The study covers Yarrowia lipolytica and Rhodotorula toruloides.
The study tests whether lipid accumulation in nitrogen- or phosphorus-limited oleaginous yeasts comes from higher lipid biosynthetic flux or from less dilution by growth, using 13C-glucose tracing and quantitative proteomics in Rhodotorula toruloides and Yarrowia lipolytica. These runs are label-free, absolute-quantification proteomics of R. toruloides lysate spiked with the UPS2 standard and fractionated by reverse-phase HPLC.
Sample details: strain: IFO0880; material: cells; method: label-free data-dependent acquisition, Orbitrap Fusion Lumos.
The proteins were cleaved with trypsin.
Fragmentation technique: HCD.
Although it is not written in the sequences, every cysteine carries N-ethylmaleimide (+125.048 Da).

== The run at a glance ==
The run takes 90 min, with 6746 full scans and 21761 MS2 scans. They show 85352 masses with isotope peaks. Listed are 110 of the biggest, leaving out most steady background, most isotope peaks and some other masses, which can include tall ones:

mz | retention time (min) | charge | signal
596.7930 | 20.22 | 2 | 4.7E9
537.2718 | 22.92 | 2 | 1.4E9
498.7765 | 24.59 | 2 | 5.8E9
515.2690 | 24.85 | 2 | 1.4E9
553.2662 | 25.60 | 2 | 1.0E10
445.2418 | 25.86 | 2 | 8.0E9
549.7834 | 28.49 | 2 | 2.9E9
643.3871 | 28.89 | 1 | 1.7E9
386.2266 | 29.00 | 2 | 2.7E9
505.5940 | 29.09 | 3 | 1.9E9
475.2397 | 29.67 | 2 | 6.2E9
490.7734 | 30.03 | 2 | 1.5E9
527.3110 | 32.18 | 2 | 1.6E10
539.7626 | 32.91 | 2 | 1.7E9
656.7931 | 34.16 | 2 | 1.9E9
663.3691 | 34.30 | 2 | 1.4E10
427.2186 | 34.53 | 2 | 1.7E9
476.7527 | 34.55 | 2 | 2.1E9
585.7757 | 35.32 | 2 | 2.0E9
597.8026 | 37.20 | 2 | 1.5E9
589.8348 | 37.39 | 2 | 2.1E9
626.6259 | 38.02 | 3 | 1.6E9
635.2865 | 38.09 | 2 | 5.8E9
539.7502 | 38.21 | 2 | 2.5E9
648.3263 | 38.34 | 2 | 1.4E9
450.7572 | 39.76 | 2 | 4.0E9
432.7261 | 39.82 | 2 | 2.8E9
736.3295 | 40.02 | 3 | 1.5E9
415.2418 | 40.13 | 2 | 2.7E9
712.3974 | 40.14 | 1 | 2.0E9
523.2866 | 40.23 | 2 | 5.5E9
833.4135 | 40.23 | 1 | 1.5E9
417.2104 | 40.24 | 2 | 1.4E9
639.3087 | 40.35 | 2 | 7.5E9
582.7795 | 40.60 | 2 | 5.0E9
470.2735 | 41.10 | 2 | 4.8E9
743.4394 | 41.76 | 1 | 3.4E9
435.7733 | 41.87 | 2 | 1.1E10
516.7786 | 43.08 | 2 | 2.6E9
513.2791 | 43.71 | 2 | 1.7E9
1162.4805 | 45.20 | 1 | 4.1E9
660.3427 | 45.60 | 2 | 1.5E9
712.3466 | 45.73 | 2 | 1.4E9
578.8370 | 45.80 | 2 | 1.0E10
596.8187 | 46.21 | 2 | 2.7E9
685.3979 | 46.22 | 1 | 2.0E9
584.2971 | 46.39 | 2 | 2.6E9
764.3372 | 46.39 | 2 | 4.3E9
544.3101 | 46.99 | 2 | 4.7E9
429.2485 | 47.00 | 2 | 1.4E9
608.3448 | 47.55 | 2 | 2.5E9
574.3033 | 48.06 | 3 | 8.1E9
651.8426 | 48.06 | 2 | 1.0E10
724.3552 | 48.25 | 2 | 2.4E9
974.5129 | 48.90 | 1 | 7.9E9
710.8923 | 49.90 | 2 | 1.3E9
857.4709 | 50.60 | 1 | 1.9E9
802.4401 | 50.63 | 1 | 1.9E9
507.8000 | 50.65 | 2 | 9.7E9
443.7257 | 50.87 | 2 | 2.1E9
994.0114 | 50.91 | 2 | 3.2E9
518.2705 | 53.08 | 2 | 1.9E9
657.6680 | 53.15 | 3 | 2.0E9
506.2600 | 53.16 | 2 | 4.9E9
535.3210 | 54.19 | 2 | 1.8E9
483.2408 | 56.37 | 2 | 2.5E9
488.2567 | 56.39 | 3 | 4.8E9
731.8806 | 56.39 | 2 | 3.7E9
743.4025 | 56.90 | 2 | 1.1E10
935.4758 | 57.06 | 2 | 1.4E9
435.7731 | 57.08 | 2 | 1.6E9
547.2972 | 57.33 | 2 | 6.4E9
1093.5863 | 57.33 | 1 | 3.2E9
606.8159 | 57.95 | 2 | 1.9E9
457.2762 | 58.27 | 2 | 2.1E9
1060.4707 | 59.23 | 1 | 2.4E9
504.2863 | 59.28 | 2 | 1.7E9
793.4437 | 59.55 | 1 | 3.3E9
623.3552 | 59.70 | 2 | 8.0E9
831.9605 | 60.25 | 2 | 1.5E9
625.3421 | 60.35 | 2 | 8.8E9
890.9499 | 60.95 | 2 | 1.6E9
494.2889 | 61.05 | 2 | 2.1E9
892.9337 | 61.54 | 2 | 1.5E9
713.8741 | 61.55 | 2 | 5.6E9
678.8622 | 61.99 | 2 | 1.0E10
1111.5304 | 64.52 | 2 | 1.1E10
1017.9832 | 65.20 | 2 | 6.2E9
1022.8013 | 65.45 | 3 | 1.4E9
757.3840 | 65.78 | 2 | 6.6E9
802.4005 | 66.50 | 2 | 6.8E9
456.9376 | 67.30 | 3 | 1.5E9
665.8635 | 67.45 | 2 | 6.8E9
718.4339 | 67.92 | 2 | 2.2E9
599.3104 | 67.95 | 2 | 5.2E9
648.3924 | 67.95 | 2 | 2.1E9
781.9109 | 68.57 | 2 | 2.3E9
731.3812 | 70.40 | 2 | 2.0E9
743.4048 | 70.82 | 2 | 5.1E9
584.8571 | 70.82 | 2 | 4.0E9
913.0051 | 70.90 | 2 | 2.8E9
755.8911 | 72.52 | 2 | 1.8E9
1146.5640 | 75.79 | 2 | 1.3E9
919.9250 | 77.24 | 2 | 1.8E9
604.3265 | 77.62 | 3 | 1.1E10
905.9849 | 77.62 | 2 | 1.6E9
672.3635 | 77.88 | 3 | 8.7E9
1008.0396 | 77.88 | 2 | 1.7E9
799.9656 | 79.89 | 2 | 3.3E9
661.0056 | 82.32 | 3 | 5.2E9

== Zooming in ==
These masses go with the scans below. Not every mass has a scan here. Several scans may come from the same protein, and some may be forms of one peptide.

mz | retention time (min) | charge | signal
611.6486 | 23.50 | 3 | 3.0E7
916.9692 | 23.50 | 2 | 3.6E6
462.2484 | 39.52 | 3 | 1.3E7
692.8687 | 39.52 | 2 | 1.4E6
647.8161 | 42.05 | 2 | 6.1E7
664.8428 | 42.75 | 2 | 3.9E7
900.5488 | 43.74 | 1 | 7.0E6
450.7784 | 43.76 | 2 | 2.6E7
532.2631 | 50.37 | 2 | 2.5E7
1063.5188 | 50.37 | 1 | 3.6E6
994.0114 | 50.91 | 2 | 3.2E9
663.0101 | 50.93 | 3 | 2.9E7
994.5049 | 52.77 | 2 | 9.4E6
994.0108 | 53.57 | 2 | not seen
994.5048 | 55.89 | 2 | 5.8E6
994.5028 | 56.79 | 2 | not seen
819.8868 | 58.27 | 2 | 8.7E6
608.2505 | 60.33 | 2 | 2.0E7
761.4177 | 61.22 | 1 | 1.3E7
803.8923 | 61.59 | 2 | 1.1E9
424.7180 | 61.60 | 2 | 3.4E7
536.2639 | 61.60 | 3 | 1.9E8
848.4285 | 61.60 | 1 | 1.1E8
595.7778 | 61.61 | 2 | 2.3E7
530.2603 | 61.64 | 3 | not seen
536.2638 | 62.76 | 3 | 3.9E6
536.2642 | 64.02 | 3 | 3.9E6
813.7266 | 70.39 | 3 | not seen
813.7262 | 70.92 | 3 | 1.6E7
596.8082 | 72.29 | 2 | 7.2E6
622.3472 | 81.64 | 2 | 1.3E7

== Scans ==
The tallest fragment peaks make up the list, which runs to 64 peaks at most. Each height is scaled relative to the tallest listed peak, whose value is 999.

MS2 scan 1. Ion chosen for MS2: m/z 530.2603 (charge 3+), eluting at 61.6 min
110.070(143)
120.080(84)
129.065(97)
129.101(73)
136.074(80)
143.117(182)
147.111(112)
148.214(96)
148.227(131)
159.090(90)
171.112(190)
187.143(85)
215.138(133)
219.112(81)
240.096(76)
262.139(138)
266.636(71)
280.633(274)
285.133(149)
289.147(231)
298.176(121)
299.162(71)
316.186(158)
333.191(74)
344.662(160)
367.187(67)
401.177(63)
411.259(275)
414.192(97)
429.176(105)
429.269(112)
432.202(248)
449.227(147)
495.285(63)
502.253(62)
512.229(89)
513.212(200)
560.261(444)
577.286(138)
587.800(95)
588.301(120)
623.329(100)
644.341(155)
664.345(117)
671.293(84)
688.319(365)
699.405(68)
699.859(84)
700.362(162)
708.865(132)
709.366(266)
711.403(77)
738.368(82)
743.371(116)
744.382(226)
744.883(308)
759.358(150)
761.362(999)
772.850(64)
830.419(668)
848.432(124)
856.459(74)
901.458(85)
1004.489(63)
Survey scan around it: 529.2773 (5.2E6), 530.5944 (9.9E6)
Peptide matches:
* HFFQQAPS(-h2o)PSFWK: 85%
* something unlisted: 15%
Protein: F-type H+-transporting ATPase subunit g (FGENESH: predicted gene_1.635, A0A0K3C563)
Peak identities:
110.070 Imm-H
120.080 Imm-F
129.101 y1-H2O
147.111 y1
159.090 Imm-W
280.633 b4++
285.133 b2
333.191 y2
344.662 b5++
367.187 y6++
414.192 b3-H2O
432.202 b3
560.261 b4
664.345 y5
671.293 b5-NH3
688.319 b5
759.358 b6
830.419 y7
901.458 y8

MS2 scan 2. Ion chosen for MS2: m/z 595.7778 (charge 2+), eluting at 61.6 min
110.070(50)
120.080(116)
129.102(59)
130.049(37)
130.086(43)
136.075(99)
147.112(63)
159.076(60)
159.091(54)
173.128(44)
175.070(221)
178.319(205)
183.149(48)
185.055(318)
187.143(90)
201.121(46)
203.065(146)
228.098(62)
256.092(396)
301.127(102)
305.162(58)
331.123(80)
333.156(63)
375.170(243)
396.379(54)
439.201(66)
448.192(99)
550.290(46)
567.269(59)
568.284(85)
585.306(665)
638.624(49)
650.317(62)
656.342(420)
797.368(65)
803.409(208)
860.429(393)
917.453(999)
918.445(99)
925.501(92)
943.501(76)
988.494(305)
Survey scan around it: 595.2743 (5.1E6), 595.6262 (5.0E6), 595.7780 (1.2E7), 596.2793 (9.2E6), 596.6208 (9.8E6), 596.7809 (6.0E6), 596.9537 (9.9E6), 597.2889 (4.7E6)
Peptide matches:
* DSAGGFAPLCK: 99%
Protein: BY PROTMAP: gi|472582000|gb|EMS19708.1| sister chromatid cohesion protein [Rhodosporidium toruloides NP11] (FGENESH: predicted gene_1.826, A0A0K3C907)
Peak identities:
120.080 Imm-F
129.102 y1-H2O
130.086 y1-NH3
147.112 y1
159.076 SA internal
175.070 a2
185.055 b2-H2O
203.065 b2
256.092 b3-H2O
331.123 b4
333.156 AGGF internal
375.170 y2
439.201 PLC internal
568.284 y4-NH3
585.306 y4
656.342 y5
803.409 y6
860.429 y7
917.453 y8
988.494 y9

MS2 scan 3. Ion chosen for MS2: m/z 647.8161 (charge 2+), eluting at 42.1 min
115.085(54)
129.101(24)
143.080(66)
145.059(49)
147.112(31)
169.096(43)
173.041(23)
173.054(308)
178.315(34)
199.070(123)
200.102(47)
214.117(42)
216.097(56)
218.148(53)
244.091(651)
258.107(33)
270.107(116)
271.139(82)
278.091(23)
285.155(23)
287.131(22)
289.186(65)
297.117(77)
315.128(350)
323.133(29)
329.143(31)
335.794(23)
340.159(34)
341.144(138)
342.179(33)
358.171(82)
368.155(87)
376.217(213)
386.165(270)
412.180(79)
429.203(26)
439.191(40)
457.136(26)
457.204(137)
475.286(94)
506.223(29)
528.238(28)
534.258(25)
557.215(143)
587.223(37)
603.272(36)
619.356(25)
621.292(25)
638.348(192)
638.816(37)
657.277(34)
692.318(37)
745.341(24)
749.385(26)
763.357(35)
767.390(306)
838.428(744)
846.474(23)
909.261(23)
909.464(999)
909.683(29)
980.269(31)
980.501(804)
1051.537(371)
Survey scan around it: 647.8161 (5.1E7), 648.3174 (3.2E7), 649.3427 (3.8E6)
Peptide matches:
* DGAAAAAEYVSAAK: 99%
Protein: Proteophosphoglycan ppg4 (FGENESH: predicted gene_1.732, A0A0K3CCI4)
Peak identities:
115.085 AA-CO internal
129.101 y1-H2O
143.080 AA internal
145.059 a2
147.112 y1
173.054 b2
200.102 GAA internal
214.117 AAA internal
216.097 a3
218.148 y2
244.091 b3
271.139 GAAA internal
285.155 AAAA internal
289.186 y3
297.117 b4-H2O
315.128 b4
358.171 a5
368.155 b5-H2O
376.217 y4
386.165 b5
439.191 b6-H2O
457.204 b6
475.286 y5
528.238 b7
638.348 y6
657.277 b8
749.385 y7-H2O
767.390 y7
838.428 y8
909.464 y9
980.501 y10
1051.537 y11

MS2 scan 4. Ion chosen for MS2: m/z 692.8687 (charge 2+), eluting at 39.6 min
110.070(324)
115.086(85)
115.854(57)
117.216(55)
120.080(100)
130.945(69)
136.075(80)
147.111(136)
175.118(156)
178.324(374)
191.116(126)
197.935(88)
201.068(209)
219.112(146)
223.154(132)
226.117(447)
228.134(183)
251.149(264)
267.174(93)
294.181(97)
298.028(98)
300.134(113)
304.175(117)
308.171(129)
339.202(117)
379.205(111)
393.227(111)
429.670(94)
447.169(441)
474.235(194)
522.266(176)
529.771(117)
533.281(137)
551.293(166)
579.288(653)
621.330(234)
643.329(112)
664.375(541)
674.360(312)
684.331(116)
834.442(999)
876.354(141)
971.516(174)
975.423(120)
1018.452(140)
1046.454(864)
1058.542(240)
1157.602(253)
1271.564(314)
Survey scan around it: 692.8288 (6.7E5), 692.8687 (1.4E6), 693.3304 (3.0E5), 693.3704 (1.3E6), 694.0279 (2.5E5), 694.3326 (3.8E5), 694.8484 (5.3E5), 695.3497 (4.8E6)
Peptide matches:
* VQVSHPTFNSLR: 99%
Protein: BY PROTMAP: gi|472582000|gb|EMS19708.1| sister chromatid cohesion protein [Rhodosporidium toruloides NP11] (FGENESH: predicted gene_1.826, A0A0K3C907)
Peak identities:
110.070 Imm-H
120.080 Imm-F
175.118 y1
228.134 b2
529.771 y9++
533.281 b5-H2O
551.293 b5
643.329 y11++
834.442 y7
1058.542 y9
1157.602 y10

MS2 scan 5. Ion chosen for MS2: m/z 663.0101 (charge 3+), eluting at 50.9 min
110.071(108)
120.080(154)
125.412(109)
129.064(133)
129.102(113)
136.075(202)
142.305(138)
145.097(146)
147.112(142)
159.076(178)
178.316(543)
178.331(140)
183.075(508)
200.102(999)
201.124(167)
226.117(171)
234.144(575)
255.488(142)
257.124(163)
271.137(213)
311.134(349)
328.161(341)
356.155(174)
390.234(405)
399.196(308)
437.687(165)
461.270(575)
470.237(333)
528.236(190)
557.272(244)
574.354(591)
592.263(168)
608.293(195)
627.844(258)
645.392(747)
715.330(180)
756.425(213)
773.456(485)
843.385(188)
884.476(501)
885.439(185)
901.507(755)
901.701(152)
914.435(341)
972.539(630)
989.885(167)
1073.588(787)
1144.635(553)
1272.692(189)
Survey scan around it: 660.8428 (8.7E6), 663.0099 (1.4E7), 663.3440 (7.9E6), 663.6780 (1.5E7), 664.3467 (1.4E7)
Peptide matches:
* AQQAASSAQATAQQALAGVSK: 99%
Protein: F-type H+-transporting ATPase subunit g (FGENESH: predicted gene_1.635, A0A0K3C563)
Peak identities:
129.064 AG internal
129.102 y1-H2O
147.112 y1
159.076 AS internal
183.075 b2-NH3
200.102 b2
234.144 y2
257.124 QQ internal
271.137 QAA internal
311.134 b3-NH3
328.161 b3
390.234 y4
399.196 b4
461.270 y5
470.237 b5
557.272 b6
574.354 y6
627.844 y13-H2O++
645.392 y7
715.330 b8
756.425 y8-NH3
773.456 y8
843.385 b9
884.476 y9-NH3
901.507 y9
914.435 b10
972.539 y10
1073.588 y11
1144.635 y12
1272.692 y13

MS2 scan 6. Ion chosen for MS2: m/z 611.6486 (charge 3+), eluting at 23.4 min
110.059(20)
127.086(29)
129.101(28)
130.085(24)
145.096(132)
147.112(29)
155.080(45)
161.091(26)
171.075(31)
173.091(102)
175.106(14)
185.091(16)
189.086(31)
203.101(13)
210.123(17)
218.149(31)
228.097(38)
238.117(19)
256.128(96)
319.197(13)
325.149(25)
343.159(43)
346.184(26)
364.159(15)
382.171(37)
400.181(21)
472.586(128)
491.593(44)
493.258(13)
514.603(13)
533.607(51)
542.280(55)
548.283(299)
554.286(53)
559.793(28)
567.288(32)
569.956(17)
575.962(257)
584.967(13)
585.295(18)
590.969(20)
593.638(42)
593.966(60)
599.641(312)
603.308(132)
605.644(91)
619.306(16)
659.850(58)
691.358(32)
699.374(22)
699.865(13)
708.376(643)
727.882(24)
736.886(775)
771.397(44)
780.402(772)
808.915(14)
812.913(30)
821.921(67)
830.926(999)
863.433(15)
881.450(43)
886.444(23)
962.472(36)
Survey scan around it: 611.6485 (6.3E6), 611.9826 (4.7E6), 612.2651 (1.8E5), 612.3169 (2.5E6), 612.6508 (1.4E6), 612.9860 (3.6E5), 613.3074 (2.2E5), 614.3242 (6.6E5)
Peptide matches:
* ATTSGPISRPSSPTSSTAK: 99%
Protein: FAD synthase (FGENESH: predicted gene_17.5, A0A0K3CVG3)
Peak identities:
129.101 y1-H2O
130.085 y1-NH3
145.096 a2
147.112 y1
155.080 b2-H2O
161.091 TS-CO internal
171.075 TS-H2O internal
173.091 b2
175.106 TT-CO internal
185.091 PS internal
189.086 TS internal
203.101 TT internal
218.149 y2
256.128 b3-H2O
319.197 y3
343.159 b4-H2O
346.184 y7++
400.181 b5-H2O
493.258 y5
554.286 y17+++
559.793 y11++
603.308 y12++
605.644 p-H2O+++
659.850 y13++
691.358 y7
699.374 y14-H2O++
699.865 y14-NH3++
708.376 y14++
727.882 y15-H2O++
736.886 y15++
771.397 y16-H2O++
780.402 y16++
821.921 y17-H2O++
830.926 y17++
881.450 y18++
962.472 y10

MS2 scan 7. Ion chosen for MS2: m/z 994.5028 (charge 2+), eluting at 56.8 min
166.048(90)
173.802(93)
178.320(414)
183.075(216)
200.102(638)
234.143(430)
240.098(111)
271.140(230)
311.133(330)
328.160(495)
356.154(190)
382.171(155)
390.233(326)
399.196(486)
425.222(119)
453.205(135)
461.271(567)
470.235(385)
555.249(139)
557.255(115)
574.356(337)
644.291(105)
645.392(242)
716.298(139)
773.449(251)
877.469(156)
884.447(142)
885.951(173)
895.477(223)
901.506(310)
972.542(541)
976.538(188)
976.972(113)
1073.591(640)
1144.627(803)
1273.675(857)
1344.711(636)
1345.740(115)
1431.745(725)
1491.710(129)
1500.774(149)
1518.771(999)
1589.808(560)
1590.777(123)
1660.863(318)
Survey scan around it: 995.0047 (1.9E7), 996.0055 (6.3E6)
Against scan 5, this peptide measures about 0.98 Da heavier. Recurring here: scan 5's y5, y6, y7, y8, y9, y10, y11 and y12. Shifted by that mass: that scan's y13 to 1273.675.
Peptide matches:
* AQQAASSAQ(deam)ATAQQALAGVSK: 99%
Protein: F-type H+-transporting ATPase subunit g (FGENESH: predicted gene_1.635, A0A0K3C563)
Peak identities:
183.075 b2-NH3
200.102 b2
234.143 y2
271.140 QAA internal
311.133 b3-NH3
328.160 b3
382.171 b4-NH3
390.233 y4
399.196 b4
453.205 b5-NH3
461.271 y5
470.235 b5
574.356 y6
644.291 b7
645.392 y7
773.449 y8
885.951 y19-H2O++
901.506 y9
972.542 y10
1073.591 y11
1144.627 y12
1273.675 y13
1344.711 y14
1431.745 y15
1500.774 y16-H2O
1518.771 y16
1589.808 y17
1660.863 y18

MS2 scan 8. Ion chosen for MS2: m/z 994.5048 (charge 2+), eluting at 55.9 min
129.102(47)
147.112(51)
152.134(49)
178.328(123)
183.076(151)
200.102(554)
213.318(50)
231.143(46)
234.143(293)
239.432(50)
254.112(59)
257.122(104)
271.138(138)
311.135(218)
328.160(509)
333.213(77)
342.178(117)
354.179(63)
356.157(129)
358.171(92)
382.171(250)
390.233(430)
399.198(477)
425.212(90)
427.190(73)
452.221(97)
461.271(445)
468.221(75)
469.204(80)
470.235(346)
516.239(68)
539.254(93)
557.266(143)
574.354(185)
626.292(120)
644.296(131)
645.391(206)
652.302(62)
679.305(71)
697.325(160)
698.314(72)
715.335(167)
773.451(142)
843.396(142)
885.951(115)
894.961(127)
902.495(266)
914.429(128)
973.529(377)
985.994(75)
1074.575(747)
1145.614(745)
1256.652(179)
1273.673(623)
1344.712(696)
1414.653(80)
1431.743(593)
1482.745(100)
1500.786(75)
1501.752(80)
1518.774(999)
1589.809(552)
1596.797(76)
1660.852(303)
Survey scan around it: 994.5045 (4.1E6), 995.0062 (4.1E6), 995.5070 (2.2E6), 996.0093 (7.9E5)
The same precursor as scan 7. A modification may sit on another residue here, which would move the fragments between the two sites. Shared peaks include scan 7's y7, y8, y13, y14, y15, y16, y17 and y18.
Peptide matches:
* AQQAASSAQATAQ(deam)QALAGVSK: 98%
Protein: F-type H+-transporting ATPase subunit g (FGENESH: predicted gene_1.635, A0A0K3C563)
Peak identities:
129.102 y1-H2O
147.112 y1
183.076 b2-NH3
200.102 b2
234.143 y2
257.122 QQ internal
271.138 QAA internal
311.135 b3-NH3
328.160 b3
333.213 y3
358.171 QAAS internal
382.171 b4-NH3
390.233 y4
399.198 b4
452.221 b5-H2O
461.271 y5
470.235 b5
539.254 b6-H2O
557.266 b6
574.354 y6
626.292 b7-H2O
644.296 b7
645.391 y7
697.325 b8-H2O
698.314 b8-NH3
715.335 b8
773.451 y8
843.396 b9
885.951 y19-H2O++
894.961 y19++
902.495 y9
914.429 b10
973.529 y10
985.994 p-NH3++
1074.575 y11
1145.614 y12
1256.652 y13-NH3
1273.673 y13
1344.712 y14
1414.653 b15
1431.743 y15
1501.752 y16-NH3
1518.774 y16
1589.809 y17
1660.852 y18

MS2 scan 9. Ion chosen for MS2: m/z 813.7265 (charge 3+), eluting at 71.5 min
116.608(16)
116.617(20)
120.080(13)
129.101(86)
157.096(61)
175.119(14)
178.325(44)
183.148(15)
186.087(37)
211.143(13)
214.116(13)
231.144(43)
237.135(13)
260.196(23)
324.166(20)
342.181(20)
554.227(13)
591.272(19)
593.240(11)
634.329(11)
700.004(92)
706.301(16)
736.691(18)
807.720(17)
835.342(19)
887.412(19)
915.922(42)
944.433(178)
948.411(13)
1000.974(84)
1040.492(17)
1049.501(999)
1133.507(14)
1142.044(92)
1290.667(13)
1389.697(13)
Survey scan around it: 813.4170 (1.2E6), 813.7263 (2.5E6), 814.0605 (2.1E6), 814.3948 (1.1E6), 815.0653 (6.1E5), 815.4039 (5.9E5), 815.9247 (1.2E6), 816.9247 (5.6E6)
Peptide matches:
* GVGQPLGGWRPAWELEDESAER: 99%
Protein: FAD synthase (FGENESH: predicted gene_17.5, A0A0K3CVG3)
Peak identities:
129.101 a2
157.096 b2
175.119 y1
183.148 PL-CO internal
186.087 GQ internal
211.143 PL internal
214.116 b3
324.166 b4-H2O
342.181 b4
591.272 y5
706.301 y6
807.720 p-H2O+++
835.342 y7
887.412 y14++
915.922 y15++
944.433 y16++
1000.974 y17++
1040.492 y18-H2O++
1049.501 y18++
1142.044 y20++

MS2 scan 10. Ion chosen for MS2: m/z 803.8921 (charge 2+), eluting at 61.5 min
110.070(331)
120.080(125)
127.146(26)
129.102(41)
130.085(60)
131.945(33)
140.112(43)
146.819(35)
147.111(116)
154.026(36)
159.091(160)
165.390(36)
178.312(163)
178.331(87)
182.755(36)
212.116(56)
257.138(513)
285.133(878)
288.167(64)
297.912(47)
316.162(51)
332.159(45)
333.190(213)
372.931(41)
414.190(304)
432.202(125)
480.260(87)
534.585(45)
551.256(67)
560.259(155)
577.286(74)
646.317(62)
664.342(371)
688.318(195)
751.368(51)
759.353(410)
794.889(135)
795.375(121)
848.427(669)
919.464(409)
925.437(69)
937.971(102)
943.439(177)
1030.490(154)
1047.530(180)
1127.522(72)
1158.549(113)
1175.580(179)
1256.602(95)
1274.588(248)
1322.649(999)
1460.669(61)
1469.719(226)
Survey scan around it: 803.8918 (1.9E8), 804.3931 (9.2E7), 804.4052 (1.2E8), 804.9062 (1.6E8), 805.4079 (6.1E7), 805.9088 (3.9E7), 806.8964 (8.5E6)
Against scan 1, the neutral mass is about 18.01 Da heavier. Recurring here: that scan's b2, b3, b4, b5, b6, y1, y2 and y5. Moved by the same mass: that scan's y7 to 848.427, y8 to 919.464.
Peptide matches:
* HFFQQAPSPSFWK: 99%
Protein: F-type H+-transporting ATPase subunit g (FGENESH: predicted gene_1.635, A0A0K3C563)
Peak identities:
110.070 Imm-H
120.080 Imm-F
129.102 y1-H2O
130.085 y1-NH3
147.111 y1
159.091 Imm-W
257.138 a2
285.133 b2
316.162 y2-NH3
332.159 PSF internal
333.190 y2
414.190 b3-H2O
432.202 b3
480.260 y3
551.256 FFQQ internal
560.259 b4
664.342 y5
688.318 b5
751.368 y6
759.353 b6
794.889 p-H2O++
795.375 p-NH3++
848.427 y7
919.464 y8
925.437 b8-H2O
943.439 b8
1030.490 y9-NH3
1047.530 y9
1127.522 b10
1158.549 y10-NH3
1175.580 y10
1274.588 b11
1322.649 y11
1460.669 b12
1469.719 y12

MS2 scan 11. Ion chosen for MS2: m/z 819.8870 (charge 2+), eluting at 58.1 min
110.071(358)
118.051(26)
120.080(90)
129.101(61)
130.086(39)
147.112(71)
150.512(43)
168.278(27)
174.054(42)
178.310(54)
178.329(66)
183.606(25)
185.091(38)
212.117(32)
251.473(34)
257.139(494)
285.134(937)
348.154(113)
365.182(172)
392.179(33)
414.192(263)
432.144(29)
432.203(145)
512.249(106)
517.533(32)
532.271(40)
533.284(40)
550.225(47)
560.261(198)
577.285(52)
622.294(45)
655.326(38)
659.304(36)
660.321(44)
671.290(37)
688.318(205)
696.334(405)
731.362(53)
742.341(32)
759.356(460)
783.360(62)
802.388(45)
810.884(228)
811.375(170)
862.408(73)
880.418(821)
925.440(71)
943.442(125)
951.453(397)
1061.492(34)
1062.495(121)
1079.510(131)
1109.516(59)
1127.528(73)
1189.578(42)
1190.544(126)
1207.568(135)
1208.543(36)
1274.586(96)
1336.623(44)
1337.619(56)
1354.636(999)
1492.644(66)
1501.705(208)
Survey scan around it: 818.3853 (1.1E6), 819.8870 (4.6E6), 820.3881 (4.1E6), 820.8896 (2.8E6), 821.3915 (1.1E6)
Against scan 10, the neutral mass is about 31.99 Da heavier. Recurring here: scan 10's b3, b4, b5, b6, b8, b10, b11 and y1. Moved by the same mass: scan 10's b12 to 1492.644, y2 to 365.182, y3 to 512.249, y5 to 696.334, y6 to 783.360.
Peptide matches:
* HFFQQAPSPSFW(diox)K: 90%
Protein: F-type H+-transporting ATPase subunit g (FGENESH: predicted gene_1.635, A0A0K3C563)
Peak identities:
110.071 Imm-H
120.080 Imm-F
129.101 y1-H2O
130.086 y1-NH3
147.112 y1
185.091 PS internal
257.139 a2
285.134 b2
348.154 y2-NH3
365.182 y2
414.192 b3-H2O
432.203 b3
512.249 y3
550.225 PSFW(diox) internal
560.261 b4
660.321 a5
671.290 b5-NH3
688.318 b5
696.334 y5
731.362 a6
759.356 b6
783.360 y6
810.884 p-H2O++
811.375 p-NH3++
862.408 y7-H2O
880.418 y7
925.440 b8-H2O
943.442 b8
951.453 y8
1061.492 y9-H2O
1062.495 y9-NH3
1079.510 y9
1109.516 b10-H2O
1127.528 b10
1190.544 y10-NH3
1207.568 y10
1274.586 b11
1336.623 y11-H2O
1337.619 y11-NH3
1354.636 y11
1492.644 b12
1501.705 y12

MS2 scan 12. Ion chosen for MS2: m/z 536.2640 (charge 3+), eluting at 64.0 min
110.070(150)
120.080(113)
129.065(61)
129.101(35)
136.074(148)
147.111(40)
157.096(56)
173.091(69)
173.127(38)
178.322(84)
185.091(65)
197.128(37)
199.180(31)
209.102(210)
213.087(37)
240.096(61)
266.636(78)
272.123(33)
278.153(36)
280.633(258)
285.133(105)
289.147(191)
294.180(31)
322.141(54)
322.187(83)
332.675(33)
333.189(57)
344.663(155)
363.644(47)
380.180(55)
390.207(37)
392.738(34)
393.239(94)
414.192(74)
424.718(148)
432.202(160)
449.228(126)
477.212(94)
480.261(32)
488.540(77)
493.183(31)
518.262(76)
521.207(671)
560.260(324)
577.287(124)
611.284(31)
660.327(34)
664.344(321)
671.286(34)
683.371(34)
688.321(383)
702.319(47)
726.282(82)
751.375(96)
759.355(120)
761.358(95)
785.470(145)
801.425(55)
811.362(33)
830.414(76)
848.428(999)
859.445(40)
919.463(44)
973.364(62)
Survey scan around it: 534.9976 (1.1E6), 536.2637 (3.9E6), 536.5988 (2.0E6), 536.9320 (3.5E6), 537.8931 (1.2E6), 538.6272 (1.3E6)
The same neutral mass as scan 10, in a different charge state, but 3 min later. Recurring here: that scan's b6, y1, y2, y3, y5, y6, y7 and y8.
Peptide matches:
* HFFQQAPSPSFWK: 99%
Protein: F-type H+-transporting ATPase subunit g (FGENESH: predicted gene_1.635, A0A0K3C563)
Peak identities:
110.070 Imm-H
120.080 Imm-F
129.101 y1-H2O
147.111 y1
157.096 PS-CO internal
185.091 PS internal
272.123 b4-NH3++
280.633 b4++
285.133 b2
332.675 y5++
333.189 y2
344.663 b5++
380.180 b6++
414.192 b3-H2O
424.718 y7++
432.202 b3
480.261 y3
560.260 b4
660.327 a5
664.344 y5
671.286 b5-NH3
688.321 b5
702.319 PSPSFW internal
751.375 y6
759.355 b6
830.414 y7-H2O
848.428 y7
919.463 y8

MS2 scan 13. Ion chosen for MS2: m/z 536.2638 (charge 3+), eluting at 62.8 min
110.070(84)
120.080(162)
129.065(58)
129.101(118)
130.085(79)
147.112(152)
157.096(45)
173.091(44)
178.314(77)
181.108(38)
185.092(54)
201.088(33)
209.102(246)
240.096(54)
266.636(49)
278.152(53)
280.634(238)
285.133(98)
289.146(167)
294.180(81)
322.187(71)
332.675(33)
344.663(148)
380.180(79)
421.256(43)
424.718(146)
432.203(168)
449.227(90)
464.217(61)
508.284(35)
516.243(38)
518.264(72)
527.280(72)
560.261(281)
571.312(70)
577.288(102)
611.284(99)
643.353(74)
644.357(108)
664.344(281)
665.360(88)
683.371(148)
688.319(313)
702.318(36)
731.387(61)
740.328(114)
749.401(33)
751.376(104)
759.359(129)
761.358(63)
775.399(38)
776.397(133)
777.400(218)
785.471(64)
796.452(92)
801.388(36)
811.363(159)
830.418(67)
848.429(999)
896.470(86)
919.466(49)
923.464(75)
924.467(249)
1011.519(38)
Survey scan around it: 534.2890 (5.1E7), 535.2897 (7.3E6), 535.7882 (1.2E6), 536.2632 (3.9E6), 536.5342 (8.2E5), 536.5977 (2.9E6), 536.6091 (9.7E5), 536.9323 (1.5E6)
The same neutral mass as scan 10, in a different charge state. Shared peaks include scan 10's b4, b5, b6, y1, y5, y6, y7 and y8.
Peptide matches:
* HFFQQAPSPSFWK: 98%
Protein: F-type H+-transporting ATPase subunit g (FGENESH: predicted gene_1.635, A0A0K3C563)
Peak identities:
110.070 Imm-H
120.080 Imm-F
129.101 y1-H2O
130.085 y1-NH3
147.112 y1
157.096 PS-CO internal
185.092 PS internal
280.634 b4++
285.133 b2
332.675 y5++
344.663 b5++
380.180 b6++
424.718 y7++
432.203 b3
516.243 PSPSF internal
560.261 b4
664.344 y5
688.319 b5
702.318 PSPSFW internal
751.376 y6
759.359 b6
830.418 y7-H2O
848.429 y7
919.466 y8
Probably co-isolated: KPIEQSLAEFADMK/3 at m/z 536.28, with y2 278.152, y4 464.217, y5 611.284, b6 683.371, y6 740.328, b7 796.452, y7 811.363

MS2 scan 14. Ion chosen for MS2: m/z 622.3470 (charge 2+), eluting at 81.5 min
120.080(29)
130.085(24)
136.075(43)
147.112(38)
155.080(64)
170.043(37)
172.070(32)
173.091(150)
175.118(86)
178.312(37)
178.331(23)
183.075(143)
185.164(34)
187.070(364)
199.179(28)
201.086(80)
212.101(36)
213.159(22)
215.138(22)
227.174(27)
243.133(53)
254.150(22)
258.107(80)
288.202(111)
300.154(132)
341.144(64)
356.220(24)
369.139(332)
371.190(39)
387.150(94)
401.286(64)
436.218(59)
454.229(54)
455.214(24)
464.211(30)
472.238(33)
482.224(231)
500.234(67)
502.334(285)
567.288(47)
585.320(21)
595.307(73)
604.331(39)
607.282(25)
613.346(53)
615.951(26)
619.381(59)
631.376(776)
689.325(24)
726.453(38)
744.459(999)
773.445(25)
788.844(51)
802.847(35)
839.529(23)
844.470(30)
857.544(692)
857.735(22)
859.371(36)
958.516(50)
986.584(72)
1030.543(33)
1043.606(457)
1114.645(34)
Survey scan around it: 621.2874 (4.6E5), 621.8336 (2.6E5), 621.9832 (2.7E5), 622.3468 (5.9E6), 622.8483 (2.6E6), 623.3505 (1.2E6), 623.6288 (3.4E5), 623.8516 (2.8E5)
Peptide matches:
* EAGELLETILR: 99%
Protein: Proteophosphoglycan ppg4 (FGENESH: predicted gene_1.732, A0A0K3CCI4)
Peak identities:
173.091 a2
175.118 y1
183.075 b2-H2O
187.070 GE internal
199.179 LL-CO internal
201.086 b2
215.138 TI internal
227.174 LL internal
243.133 EL internal
258.107 b3
288.202 y2
300.154 GEL internal
369.139 b4-H2O
371.190 AGEL internal
387.150 b4
401.286 y3
472.238 a5
482.224 b5-H2O
500.234 b5
502.334 y4
595.307 b6-H2O
613.346 p-H2O++
631.376 y5
726.453 y6-H2O
744.459 y6
839.529 y7-H2O
857.544 y7
986.584 y8
1043.606 y9
1114.645 y10

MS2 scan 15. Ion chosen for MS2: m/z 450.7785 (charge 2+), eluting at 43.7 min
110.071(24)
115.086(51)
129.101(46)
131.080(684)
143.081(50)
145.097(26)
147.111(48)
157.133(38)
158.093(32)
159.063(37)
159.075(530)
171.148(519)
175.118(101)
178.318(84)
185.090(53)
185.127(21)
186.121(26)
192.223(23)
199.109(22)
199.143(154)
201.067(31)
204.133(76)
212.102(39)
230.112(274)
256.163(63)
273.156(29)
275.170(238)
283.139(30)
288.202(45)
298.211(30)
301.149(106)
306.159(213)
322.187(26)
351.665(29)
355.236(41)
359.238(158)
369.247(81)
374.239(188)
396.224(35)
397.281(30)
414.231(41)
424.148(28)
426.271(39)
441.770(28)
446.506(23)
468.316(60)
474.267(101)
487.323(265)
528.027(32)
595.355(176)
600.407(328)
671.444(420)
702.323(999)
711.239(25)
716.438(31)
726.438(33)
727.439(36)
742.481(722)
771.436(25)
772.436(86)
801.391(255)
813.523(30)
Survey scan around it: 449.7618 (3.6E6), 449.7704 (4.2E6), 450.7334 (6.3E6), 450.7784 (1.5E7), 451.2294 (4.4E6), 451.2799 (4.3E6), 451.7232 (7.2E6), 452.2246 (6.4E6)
Peptide matches:
* SAAALLVAGK: 99%
Protein: Proteophosphoglycan ppg4 (FGENESH: predicted gene_1.732, A0A0K3CCI4)
Peak identities:
115.086 AA-CO internal
129.101 y1-H2O
131.080 a2
143.081 AA internal
147.111 y1
157.133 AL-CO internal
159.075 b2
185.127 AL internal
186.121 y2-H2O
204.133 y2
212.102 b3-H2O
230.112 b3
256.163 AAL internal
273.156 a4
275.170 y3
283.139 b4-H2O
298.211 ALL internal
301.149 b4
369.247 AALL internal
374.239 y4
396.224 b5-H2O
397.281 ALLV internal
414.231 b5
441.770 p-H2O++
487.323 y5
600.407 y6
671.444 y7
742.481 y8
813.523 y9

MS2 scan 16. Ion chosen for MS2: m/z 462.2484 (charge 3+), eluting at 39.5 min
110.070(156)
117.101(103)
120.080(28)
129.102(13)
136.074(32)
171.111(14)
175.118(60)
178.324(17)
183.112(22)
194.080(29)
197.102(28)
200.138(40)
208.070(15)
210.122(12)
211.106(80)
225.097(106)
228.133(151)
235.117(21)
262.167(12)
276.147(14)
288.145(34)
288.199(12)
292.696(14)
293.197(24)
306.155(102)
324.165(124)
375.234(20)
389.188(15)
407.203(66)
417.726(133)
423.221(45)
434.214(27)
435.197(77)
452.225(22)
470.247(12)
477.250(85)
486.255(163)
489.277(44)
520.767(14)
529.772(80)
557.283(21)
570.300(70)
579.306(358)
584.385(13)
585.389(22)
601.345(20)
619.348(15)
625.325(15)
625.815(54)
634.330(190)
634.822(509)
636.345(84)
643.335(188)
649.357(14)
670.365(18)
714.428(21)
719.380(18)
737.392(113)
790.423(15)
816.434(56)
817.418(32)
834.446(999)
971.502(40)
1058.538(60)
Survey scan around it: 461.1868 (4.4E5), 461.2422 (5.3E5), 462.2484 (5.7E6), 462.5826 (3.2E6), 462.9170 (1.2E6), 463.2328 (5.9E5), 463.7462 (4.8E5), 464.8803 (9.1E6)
Same neutral mass as scan 4, at another charge and at about the same time. The peaks in common include scan 4's b2, y1, y7, y9, y9++ and y11++.
Peptide matches:
* VQVSHPTFNSLR: 99%
Protein: BY PROTMAP: gi|472582000|gb|EMS19708.1| sister chromatid cohesion protein [Rhodosporidium toruloides NP11] (FGENESH: predicted gene_1.826, A0A0K3C907)
Peak identities:
110.070 Imm-H
120.080 Imm-F
175.118 y1
197.102 SH-CO internal
200.138 a2
210.122 b2-H2O
211.106 b2-NH3
225.097 SH internal
228.133 b2
235.117 HP internal
276.147 b5++
288.199 y2
306.155 VSH-H2O internal
324.165 VSH internal
375.234 y3
417.726 y7++
452.225 QVSH internal
477.250 y8-H2O++
486.255 y8++
489.277 y4
520.767 y9-H2O++
529.772 y9++
570.300 y10-H2O++
579.306 y10++
634.330 y11-H2O++
634.822 y11-NH3++
636.345 y5
643.335 y11++
719.380 y6-H2O
737.392 y6
816.434 y7-H2O
817.418 y7-NH3
834.446 y7
971.502 y8
1058.538 y9

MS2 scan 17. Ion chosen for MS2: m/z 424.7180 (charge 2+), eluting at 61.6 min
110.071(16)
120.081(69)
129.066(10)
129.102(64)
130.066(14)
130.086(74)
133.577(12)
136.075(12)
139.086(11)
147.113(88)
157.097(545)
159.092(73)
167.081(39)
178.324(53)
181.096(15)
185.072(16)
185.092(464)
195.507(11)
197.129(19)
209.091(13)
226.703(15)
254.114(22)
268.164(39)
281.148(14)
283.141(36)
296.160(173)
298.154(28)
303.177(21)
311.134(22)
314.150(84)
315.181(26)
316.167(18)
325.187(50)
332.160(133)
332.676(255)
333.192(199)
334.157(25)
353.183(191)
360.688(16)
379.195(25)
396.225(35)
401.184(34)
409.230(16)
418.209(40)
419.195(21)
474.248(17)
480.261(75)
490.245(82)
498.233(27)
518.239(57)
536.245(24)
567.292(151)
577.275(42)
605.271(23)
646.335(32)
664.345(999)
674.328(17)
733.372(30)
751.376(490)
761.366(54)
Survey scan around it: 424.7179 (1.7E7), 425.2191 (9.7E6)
Compared with scan 13, the neutral mass is about 758.35 Da lighter. The peaks in common include that scan's y1, y5, y5++ and y6.
Peptide matches:
* PSPSFWK: 99%
Protein: F-type H+-transporting ATPase subunit g (FGENESH: predicted gene_1.635, A0A0K3C563)
Peak identities:
120.081 Imm-F
129.102 y1-H2O
130.086 y1-NH3
147.113 y1
157.097 a2
159.092 Imm-W
167.081 b2-H2O
185.092 b2
314.150 PSF-H2O internal
315.181 y2-H2O
316.167 y2-NH3
332.160 PSF internal
332.676 y5++
333.192 y2
334.157 FW internal
419.195 SPSF internal
480.261 y3
498.233 b5-H2O
518.239 PSFW internal
567.292 y4
646.335 y5-H2O
664.345 y5
733.372 y6-H2O
751.376 y6

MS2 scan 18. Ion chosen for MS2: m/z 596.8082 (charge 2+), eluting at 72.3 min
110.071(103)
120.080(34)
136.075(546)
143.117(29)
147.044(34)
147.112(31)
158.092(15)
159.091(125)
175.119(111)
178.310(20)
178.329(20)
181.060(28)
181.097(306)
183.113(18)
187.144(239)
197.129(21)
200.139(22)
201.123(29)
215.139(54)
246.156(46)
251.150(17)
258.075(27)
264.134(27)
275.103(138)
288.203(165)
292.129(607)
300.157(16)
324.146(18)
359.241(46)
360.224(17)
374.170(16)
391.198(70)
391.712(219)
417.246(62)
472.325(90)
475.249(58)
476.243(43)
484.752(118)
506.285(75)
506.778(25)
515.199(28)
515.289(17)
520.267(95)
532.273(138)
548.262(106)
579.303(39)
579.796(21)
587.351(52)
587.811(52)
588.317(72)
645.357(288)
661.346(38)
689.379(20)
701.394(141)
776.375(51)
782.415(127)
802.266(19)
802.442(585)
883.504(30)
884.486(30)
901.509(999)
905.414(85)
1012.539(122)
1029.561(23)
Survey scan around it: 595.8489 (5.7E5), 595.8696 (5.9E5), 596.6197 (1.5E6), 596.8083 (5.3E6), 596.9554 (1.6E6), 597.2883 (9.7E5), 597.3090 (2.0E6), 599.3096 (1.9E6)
Peptide matches:
* (pyro)-QIWHLDEIR: 99%
Protein: Proteophosphoglycan ppg4 (FGENESH: predicted gene_1.732, A0A0K3CCI4)
Peak identities:
110.071 Imm-H
158.092 y1-NH3
159.091 Imm-W
175.119 y1
197.129 a2
288.203 y2
391.712 y6++
417.246 y3
484.752 y7++
520.267 a4
532.273 y4
548.262 b4
645.357 y5
661.346 b5
776.375 b6
782.415 y6
905.414 b7

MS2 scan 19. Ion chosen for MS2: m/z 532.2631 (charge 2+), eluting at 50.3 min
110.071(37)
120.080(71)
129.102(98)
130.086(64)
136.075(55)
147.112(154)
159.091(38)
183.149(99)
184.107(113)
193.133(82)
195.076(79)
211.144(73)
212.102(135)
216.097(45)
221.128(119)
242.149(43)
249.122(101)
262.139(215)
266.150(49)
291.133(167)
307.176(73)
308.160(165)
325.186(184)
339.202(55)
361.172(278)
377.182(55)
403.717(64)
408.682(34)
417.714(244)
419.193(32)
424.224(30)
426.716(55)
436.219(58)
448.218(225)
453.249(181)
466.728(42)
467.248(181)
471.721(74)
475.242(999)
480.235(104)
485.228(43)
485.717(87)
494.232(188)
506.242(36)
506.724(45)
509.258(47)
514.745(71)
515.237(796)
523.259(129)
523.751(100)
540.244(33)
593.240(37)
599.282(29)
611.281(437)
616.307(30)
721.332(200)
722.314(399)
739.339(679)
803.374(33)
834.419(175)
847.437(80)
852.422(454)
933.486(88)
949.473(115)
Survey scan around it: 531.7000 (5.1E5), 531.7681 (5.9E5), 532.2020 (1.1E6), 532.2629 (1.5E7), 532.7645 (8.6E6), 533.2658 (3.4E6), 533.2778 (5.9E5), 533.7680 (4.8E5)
Peptide matches:
* NPLQYWDK: 99%
Protein: BY PROTMAP: gi|472588555|gb|EMS26027.1| NADH dehydrogenase (Ubiquinone) 1 beta subcomplex 8 [Rhodosporidium toruloides NP11] gi|647396344|emb|CDR38440.1| RHTO0S03e09538g1_1 [Rhodosporidium toruloides] (FGENESH: predicted gene_1.478, A0A0K3C7I1)
Peak identities:
129.102 y1-H2O
130.086 y1-NH3
136.075 Imm-Y
147.112 y1
159.091 Imm-W
183.149 PL-CO internal
184.107 a2
195.076 b2-NH3
211.144 PL internal
212.102 b2
242.149 LQ internal
262.139 y2
307.176 b3-H2O
308.160 b3-NH3
325.186 b3
339.202 PLQ internal
361.172 y5-H2O++
417.714 y6-H2O++
426.716 y6++
436.219 b4-NH3
448.218 y3
453.249 b4
466.728 y7-NH3++
475.242 y7++
523.259 p-H2O++
523.751 p-NH3++
599.282 b5-NH3
611.281 y4
616.307 b5
721.332 y5-H2O
722.314 y5-NH3
739.339 y5
803.374 PLQYWD internal
834.419 y6-H2O
852.422 y6
949.473 y7

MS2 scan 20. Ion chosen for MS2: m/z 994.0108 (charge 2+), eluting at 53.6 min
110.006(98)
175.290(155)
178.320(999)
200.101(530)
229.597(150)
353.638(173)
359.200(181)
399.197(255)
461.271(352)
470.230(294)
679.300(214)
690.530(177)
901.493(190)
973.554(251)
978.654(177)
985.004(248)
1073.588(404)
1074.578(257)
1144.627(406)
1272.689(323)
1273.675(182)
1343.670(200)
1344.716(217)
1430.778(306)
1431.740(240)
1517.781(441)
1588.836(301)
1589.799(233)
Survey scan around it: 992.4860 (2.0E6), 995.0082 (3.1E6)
Same neutral mass as scan 5, in a different charge state, but 3 min later. Recurring here: that scan's b2, b4, b5, y5, y9, y11, y12 and y13.
Peptide matches:
* AQQAASSAQATAQQALAGVSK: 90%
Protein: F-type H+-transporting ATPase subunit g (FGENESH: predicted gene_1.635, A0A0K3C563)
Peak identities:
200.101 b2
399.197 b4
461.271 y5
470.230 b5
901.493 y9
985.004 p-H2O++
1073.588 y11
1144.627 y12
1272.689 y13
1430.778 y15
1517.781 y16
1588.836 y17

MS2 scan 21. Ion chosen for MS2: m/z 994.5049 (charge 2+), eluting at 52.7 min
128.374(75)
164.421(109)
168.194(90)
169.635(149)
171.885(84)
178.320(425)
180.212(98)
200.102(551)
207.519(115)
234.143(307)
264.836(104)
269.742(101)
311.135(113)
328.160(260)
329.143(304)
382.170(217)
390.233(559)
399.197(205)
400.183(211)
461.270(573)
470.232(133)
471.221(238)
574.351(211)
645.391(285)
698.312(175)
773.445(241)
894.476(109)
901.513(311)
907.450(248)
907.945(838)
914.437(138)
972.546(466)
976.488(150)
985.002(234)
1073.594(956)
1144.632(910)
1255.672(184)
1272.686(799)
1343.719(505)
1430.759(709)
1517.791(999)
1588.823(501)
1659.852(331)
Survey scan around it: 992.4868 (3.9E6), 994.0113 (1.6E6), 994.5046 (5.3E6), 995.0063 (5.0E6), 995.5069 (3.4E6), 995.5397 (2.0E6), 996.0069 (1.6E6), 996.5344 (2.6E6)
Same precursor as scan 8, but 3 min earlier. A modification may sit on another residue here, which would move the fragments between the two sites. Recurring here: scan 8's b2, y2, y4, y5, y6, y7 and y8.
Peptide matches:
* AQQ(deam)AASSAQATAQQALAGVSK: 70%
* AQQAASSAQATAQQALAGVSK selected as M+1: 20%
* AQ(deam)QAASSAQATAQQALAGVSK: 5%
Protein: F-type H+-transporting ATPase subunit g (FGENESH: predicted gene_1.635, A0A0K3C563)
Peak identities under the best match:
200.102 b2
234.143 y2
311.135 b3-H2O
328.160 AQQ internal
329.143 b3
382.170 b4-H2O
390.233 y4
399.197 AQQA internal
400.183 b4
461.270 y5
471.221 b5
574.351 y6
645.391 y7
698.312 b8-H2O
773.445 y8
901.513 y9
972.546 y10
1073.594 y11
1144.632 y12
1255.672 y13-NH3
1272.686 y13
1343.719 y14
1430.759 y15
1517.791 y16
1588.823 y17
1659.852 y18

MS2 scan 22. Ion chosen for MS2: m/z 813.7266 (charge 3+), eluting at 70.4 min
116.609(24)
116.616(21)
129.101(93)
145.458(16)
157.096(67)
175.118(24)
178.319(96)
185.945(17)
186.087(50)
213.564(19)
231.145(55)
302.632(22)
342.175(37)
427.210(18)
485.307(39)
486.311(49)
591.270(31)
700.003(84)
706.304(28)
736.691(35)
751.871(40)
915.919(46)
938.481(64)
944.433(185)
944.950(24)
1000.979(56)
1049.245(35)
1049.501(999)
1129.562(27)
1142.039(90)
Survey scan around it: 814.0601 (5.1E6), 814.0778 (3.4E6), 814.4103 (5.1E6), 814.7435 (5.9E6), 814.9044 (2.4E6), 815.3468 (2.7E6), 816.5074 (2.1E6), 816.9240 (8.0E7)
Same precursor as scan 9. Recurring here: scan 9's y1, y5, y6, y15++, y16++, y17++, y18++ and y20++.
Peptide matches:
* GVGQPLGGWRPAWELEDESAER: 90%
Protein: FAD synthase (FGENESH: predicted gene_17.5, A0A0K3CVG3)
Peak identities:
129.101 a2
157.096 b2
175.118 y1
186.087 GQ internal
342.175 b4
591.270 y5
706.304 y6
915.919 y15++
944.433 y16++
1000.979 y17++
1049.501 y18++
1142.039 y20++

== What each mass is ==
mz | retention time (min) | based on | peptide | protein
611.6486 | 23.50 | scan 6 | ATTSGPISRPSSPTSSTAK | FAD synthase (A0A0K3CVG3)
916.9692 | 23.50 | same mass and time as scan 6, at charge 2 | ATTSGPISRPSSPTSSTAK | FAD synthase (A0A0K3CVG3)
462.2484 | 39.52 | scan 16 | VQVSHPTFNSLR | BY PROTMAP: gi|472582000|gb|EMS19708.1| sister chromatid cohesion protein [Rhodosporidium toruloides NP11] (A0A0K3C907)
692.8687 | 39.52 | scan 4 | VQVSHPTFNSLR | BY PROTMAP: gi|472582000|gb|EMS19708.1| sister chromatid cohesion protein [Rhodosporidium toruloides NP11] (A0A0K3C907)
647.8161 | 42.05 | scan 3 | DGAAAAAEYVSAAK | Proteophosphoglycan ppg4 (A0A0K3CCI4)
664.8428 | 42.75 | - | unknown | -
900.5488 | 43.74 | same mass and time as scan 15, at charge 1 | SAAALLVAGK | Proteophosphoglycan ppg4 (A0A0K3CCI4)
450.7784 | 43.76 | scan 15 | SAAALLVAGK | Proteophosphoglycan ppg4 (A0A0K3CCI4)
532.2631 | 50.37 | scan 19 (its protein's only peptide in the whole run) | NPLQYWDK | BY PROTMAP: gi|472588555|gb|EMS26027.1| NADH dehydrogenase (Ubiquinone) 1 beta subcomplex 8 [Rhodosporidium toruloides NP11] gi|647396344|emb|CDR38440.1| RHTO0S03e09538g1_1 [Rhodosporidium toruloides] (A0A0K3C7I1) (rests on one peptide)
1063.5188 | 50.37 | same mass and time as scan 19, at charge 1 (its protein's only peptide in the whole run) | NPLQYWDK | BY PROTMAP: gi|472588555|gb|EMS26027.1| NADH dehydrogenase (Ubiquinone) 1 beta subcomplex 8 [Rhodosporidium toruloides NP11] gi|647396344|emb|CDR38440.1| RHTO0S03e09538g1_1 [Rhodosporidium toruloides] (A0A0K3C7I1) (rests on one peptide)
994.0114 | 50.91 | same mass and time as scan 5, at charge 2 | AQQAASSAQATAQQALAGVSK | F-type H+-transporting ATPase subunit g (A0A0K3C563)
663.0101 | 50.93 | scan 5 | AQQAASSAQATAQQALAGVSK | F-type H+-transporting ATPase subunit g (A0A0K3C563)
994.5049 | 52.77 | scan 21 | AQQ(deam)AASSAQATAQQALAGVSK (modification uncertain) | F-type H+-transporting ATPase subunit g (A0A0K3C563)
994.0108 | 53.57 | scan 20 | AQQAASSAQATAQQALAGVSK | F-type H+-transporting ATPase subunit g (A0A0K3C563)
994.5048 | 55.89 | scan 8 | AQQAASSAQATAQ(deam)QALAGVSK | F-type H+-transporting ATPase subunit g (A0A0K3C563)
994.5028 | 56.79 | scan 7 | AQQAASSAQ(deam)ATAQQALAGVSK | F-type H+-transporting ATPase subunit g (A0A0K3C563)
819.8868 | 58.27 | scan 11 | HFFQQAPSPSFW(diox)K | F-type H+-transporting ATPase subunit g (A0A0K3C563)
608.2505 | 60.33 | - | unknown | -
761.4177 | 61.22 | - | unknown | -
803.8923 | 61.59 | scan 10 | HFFQQAPSPSFWK | F-type H+-transporting ATPase subunit g (A0A0K3C563)
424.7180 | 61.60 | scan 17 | PSPSFWK | F-type H+-transporting ATPase subunit g (A0A0K3C563)
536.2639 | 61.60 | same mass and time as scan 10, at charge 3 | HFFQQAPSPSFWK | F-type H+-transporting ATPase subunit g (A0A0K3C563)
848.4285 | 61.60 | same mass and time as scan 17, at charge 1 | PSPSFWK | F-type H+-transporting ATPase subunit g (A0A0K3C563)
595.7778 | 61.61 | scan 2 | DSAGGFAPLCK | BY PROTMAP: gi|472582000|gb|EMS19708.1| sister chromatid cohesion protein [Rhodosporidium toruloides NP11] (A0A0K3C907)
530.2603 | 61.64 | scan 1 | HFFQQAPS(-h2o)PSFWK | F-type H+-transporting ATPase subunit g (A0A0K3C563)
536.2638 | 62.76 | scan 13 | HFFQQAPSPSFWK | F-type H+-transporting ATPase subunit g (A0A0K3C563)
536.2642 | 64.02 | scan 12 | HFFQQAPSPSFWK | F-type H+-transporting ATPase subunit g (A0A0K3C563)
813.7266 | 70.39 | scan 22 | GVGQPLGGWRPAWELEDESAER | FAD synthase (A0A0K3CVG3)
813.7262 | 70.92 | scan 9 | GVGQPLGGWRPAWELEDESAER | FAD synthase (A0A0K3CVG3)
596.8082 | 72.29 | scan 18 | (pyro)-QIWHLDEIR | Proteophosphoglycan ppg4 (A0A0K3CCI4)
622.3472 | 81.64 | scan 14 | EAGELLETILR | Proteophosphoglycan ppg4 (A0A0K3CCI4)

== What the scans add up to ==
- Scans 1, 5, 7, 8, 10, 11, 12, 13, 17, 20 and 21: 3 peptides of F-type H+-transporting ATPase subunit g (FGENESH: predicted gene_1.635, A0A0K3C563). These scans cover residues 30-50 and 106-118 of its 165 residues.
- Scans 2, 4 and 16: 2 peptides of BY PROTMAP: gi|472582000|gb|EMS19708.1| sister chromatid cohesion protein [Rhodosporidium toruloides NP11] (FGENESH: predicted gene_1.826, A0A0K3C907). These scans cover residues 168-179 and 333-343 of its 433 residues.
- Scans 3, 14, 15 and 18: 4 peptides of Proteophosphoglycan ppg4 (FGENESH: predicted gene_1.732, A0A0K3CCI4). These scans cover residues 438-451, 817-827, 839-847 and 876-885 of its 1587 residues.
- Scans 6, 9 and 22: 2 peptides of FAD synthase (FGENESH: predicted gene_17.5, A0A0K3CVG3). These scans cover residues 268-308 of its 340 residues.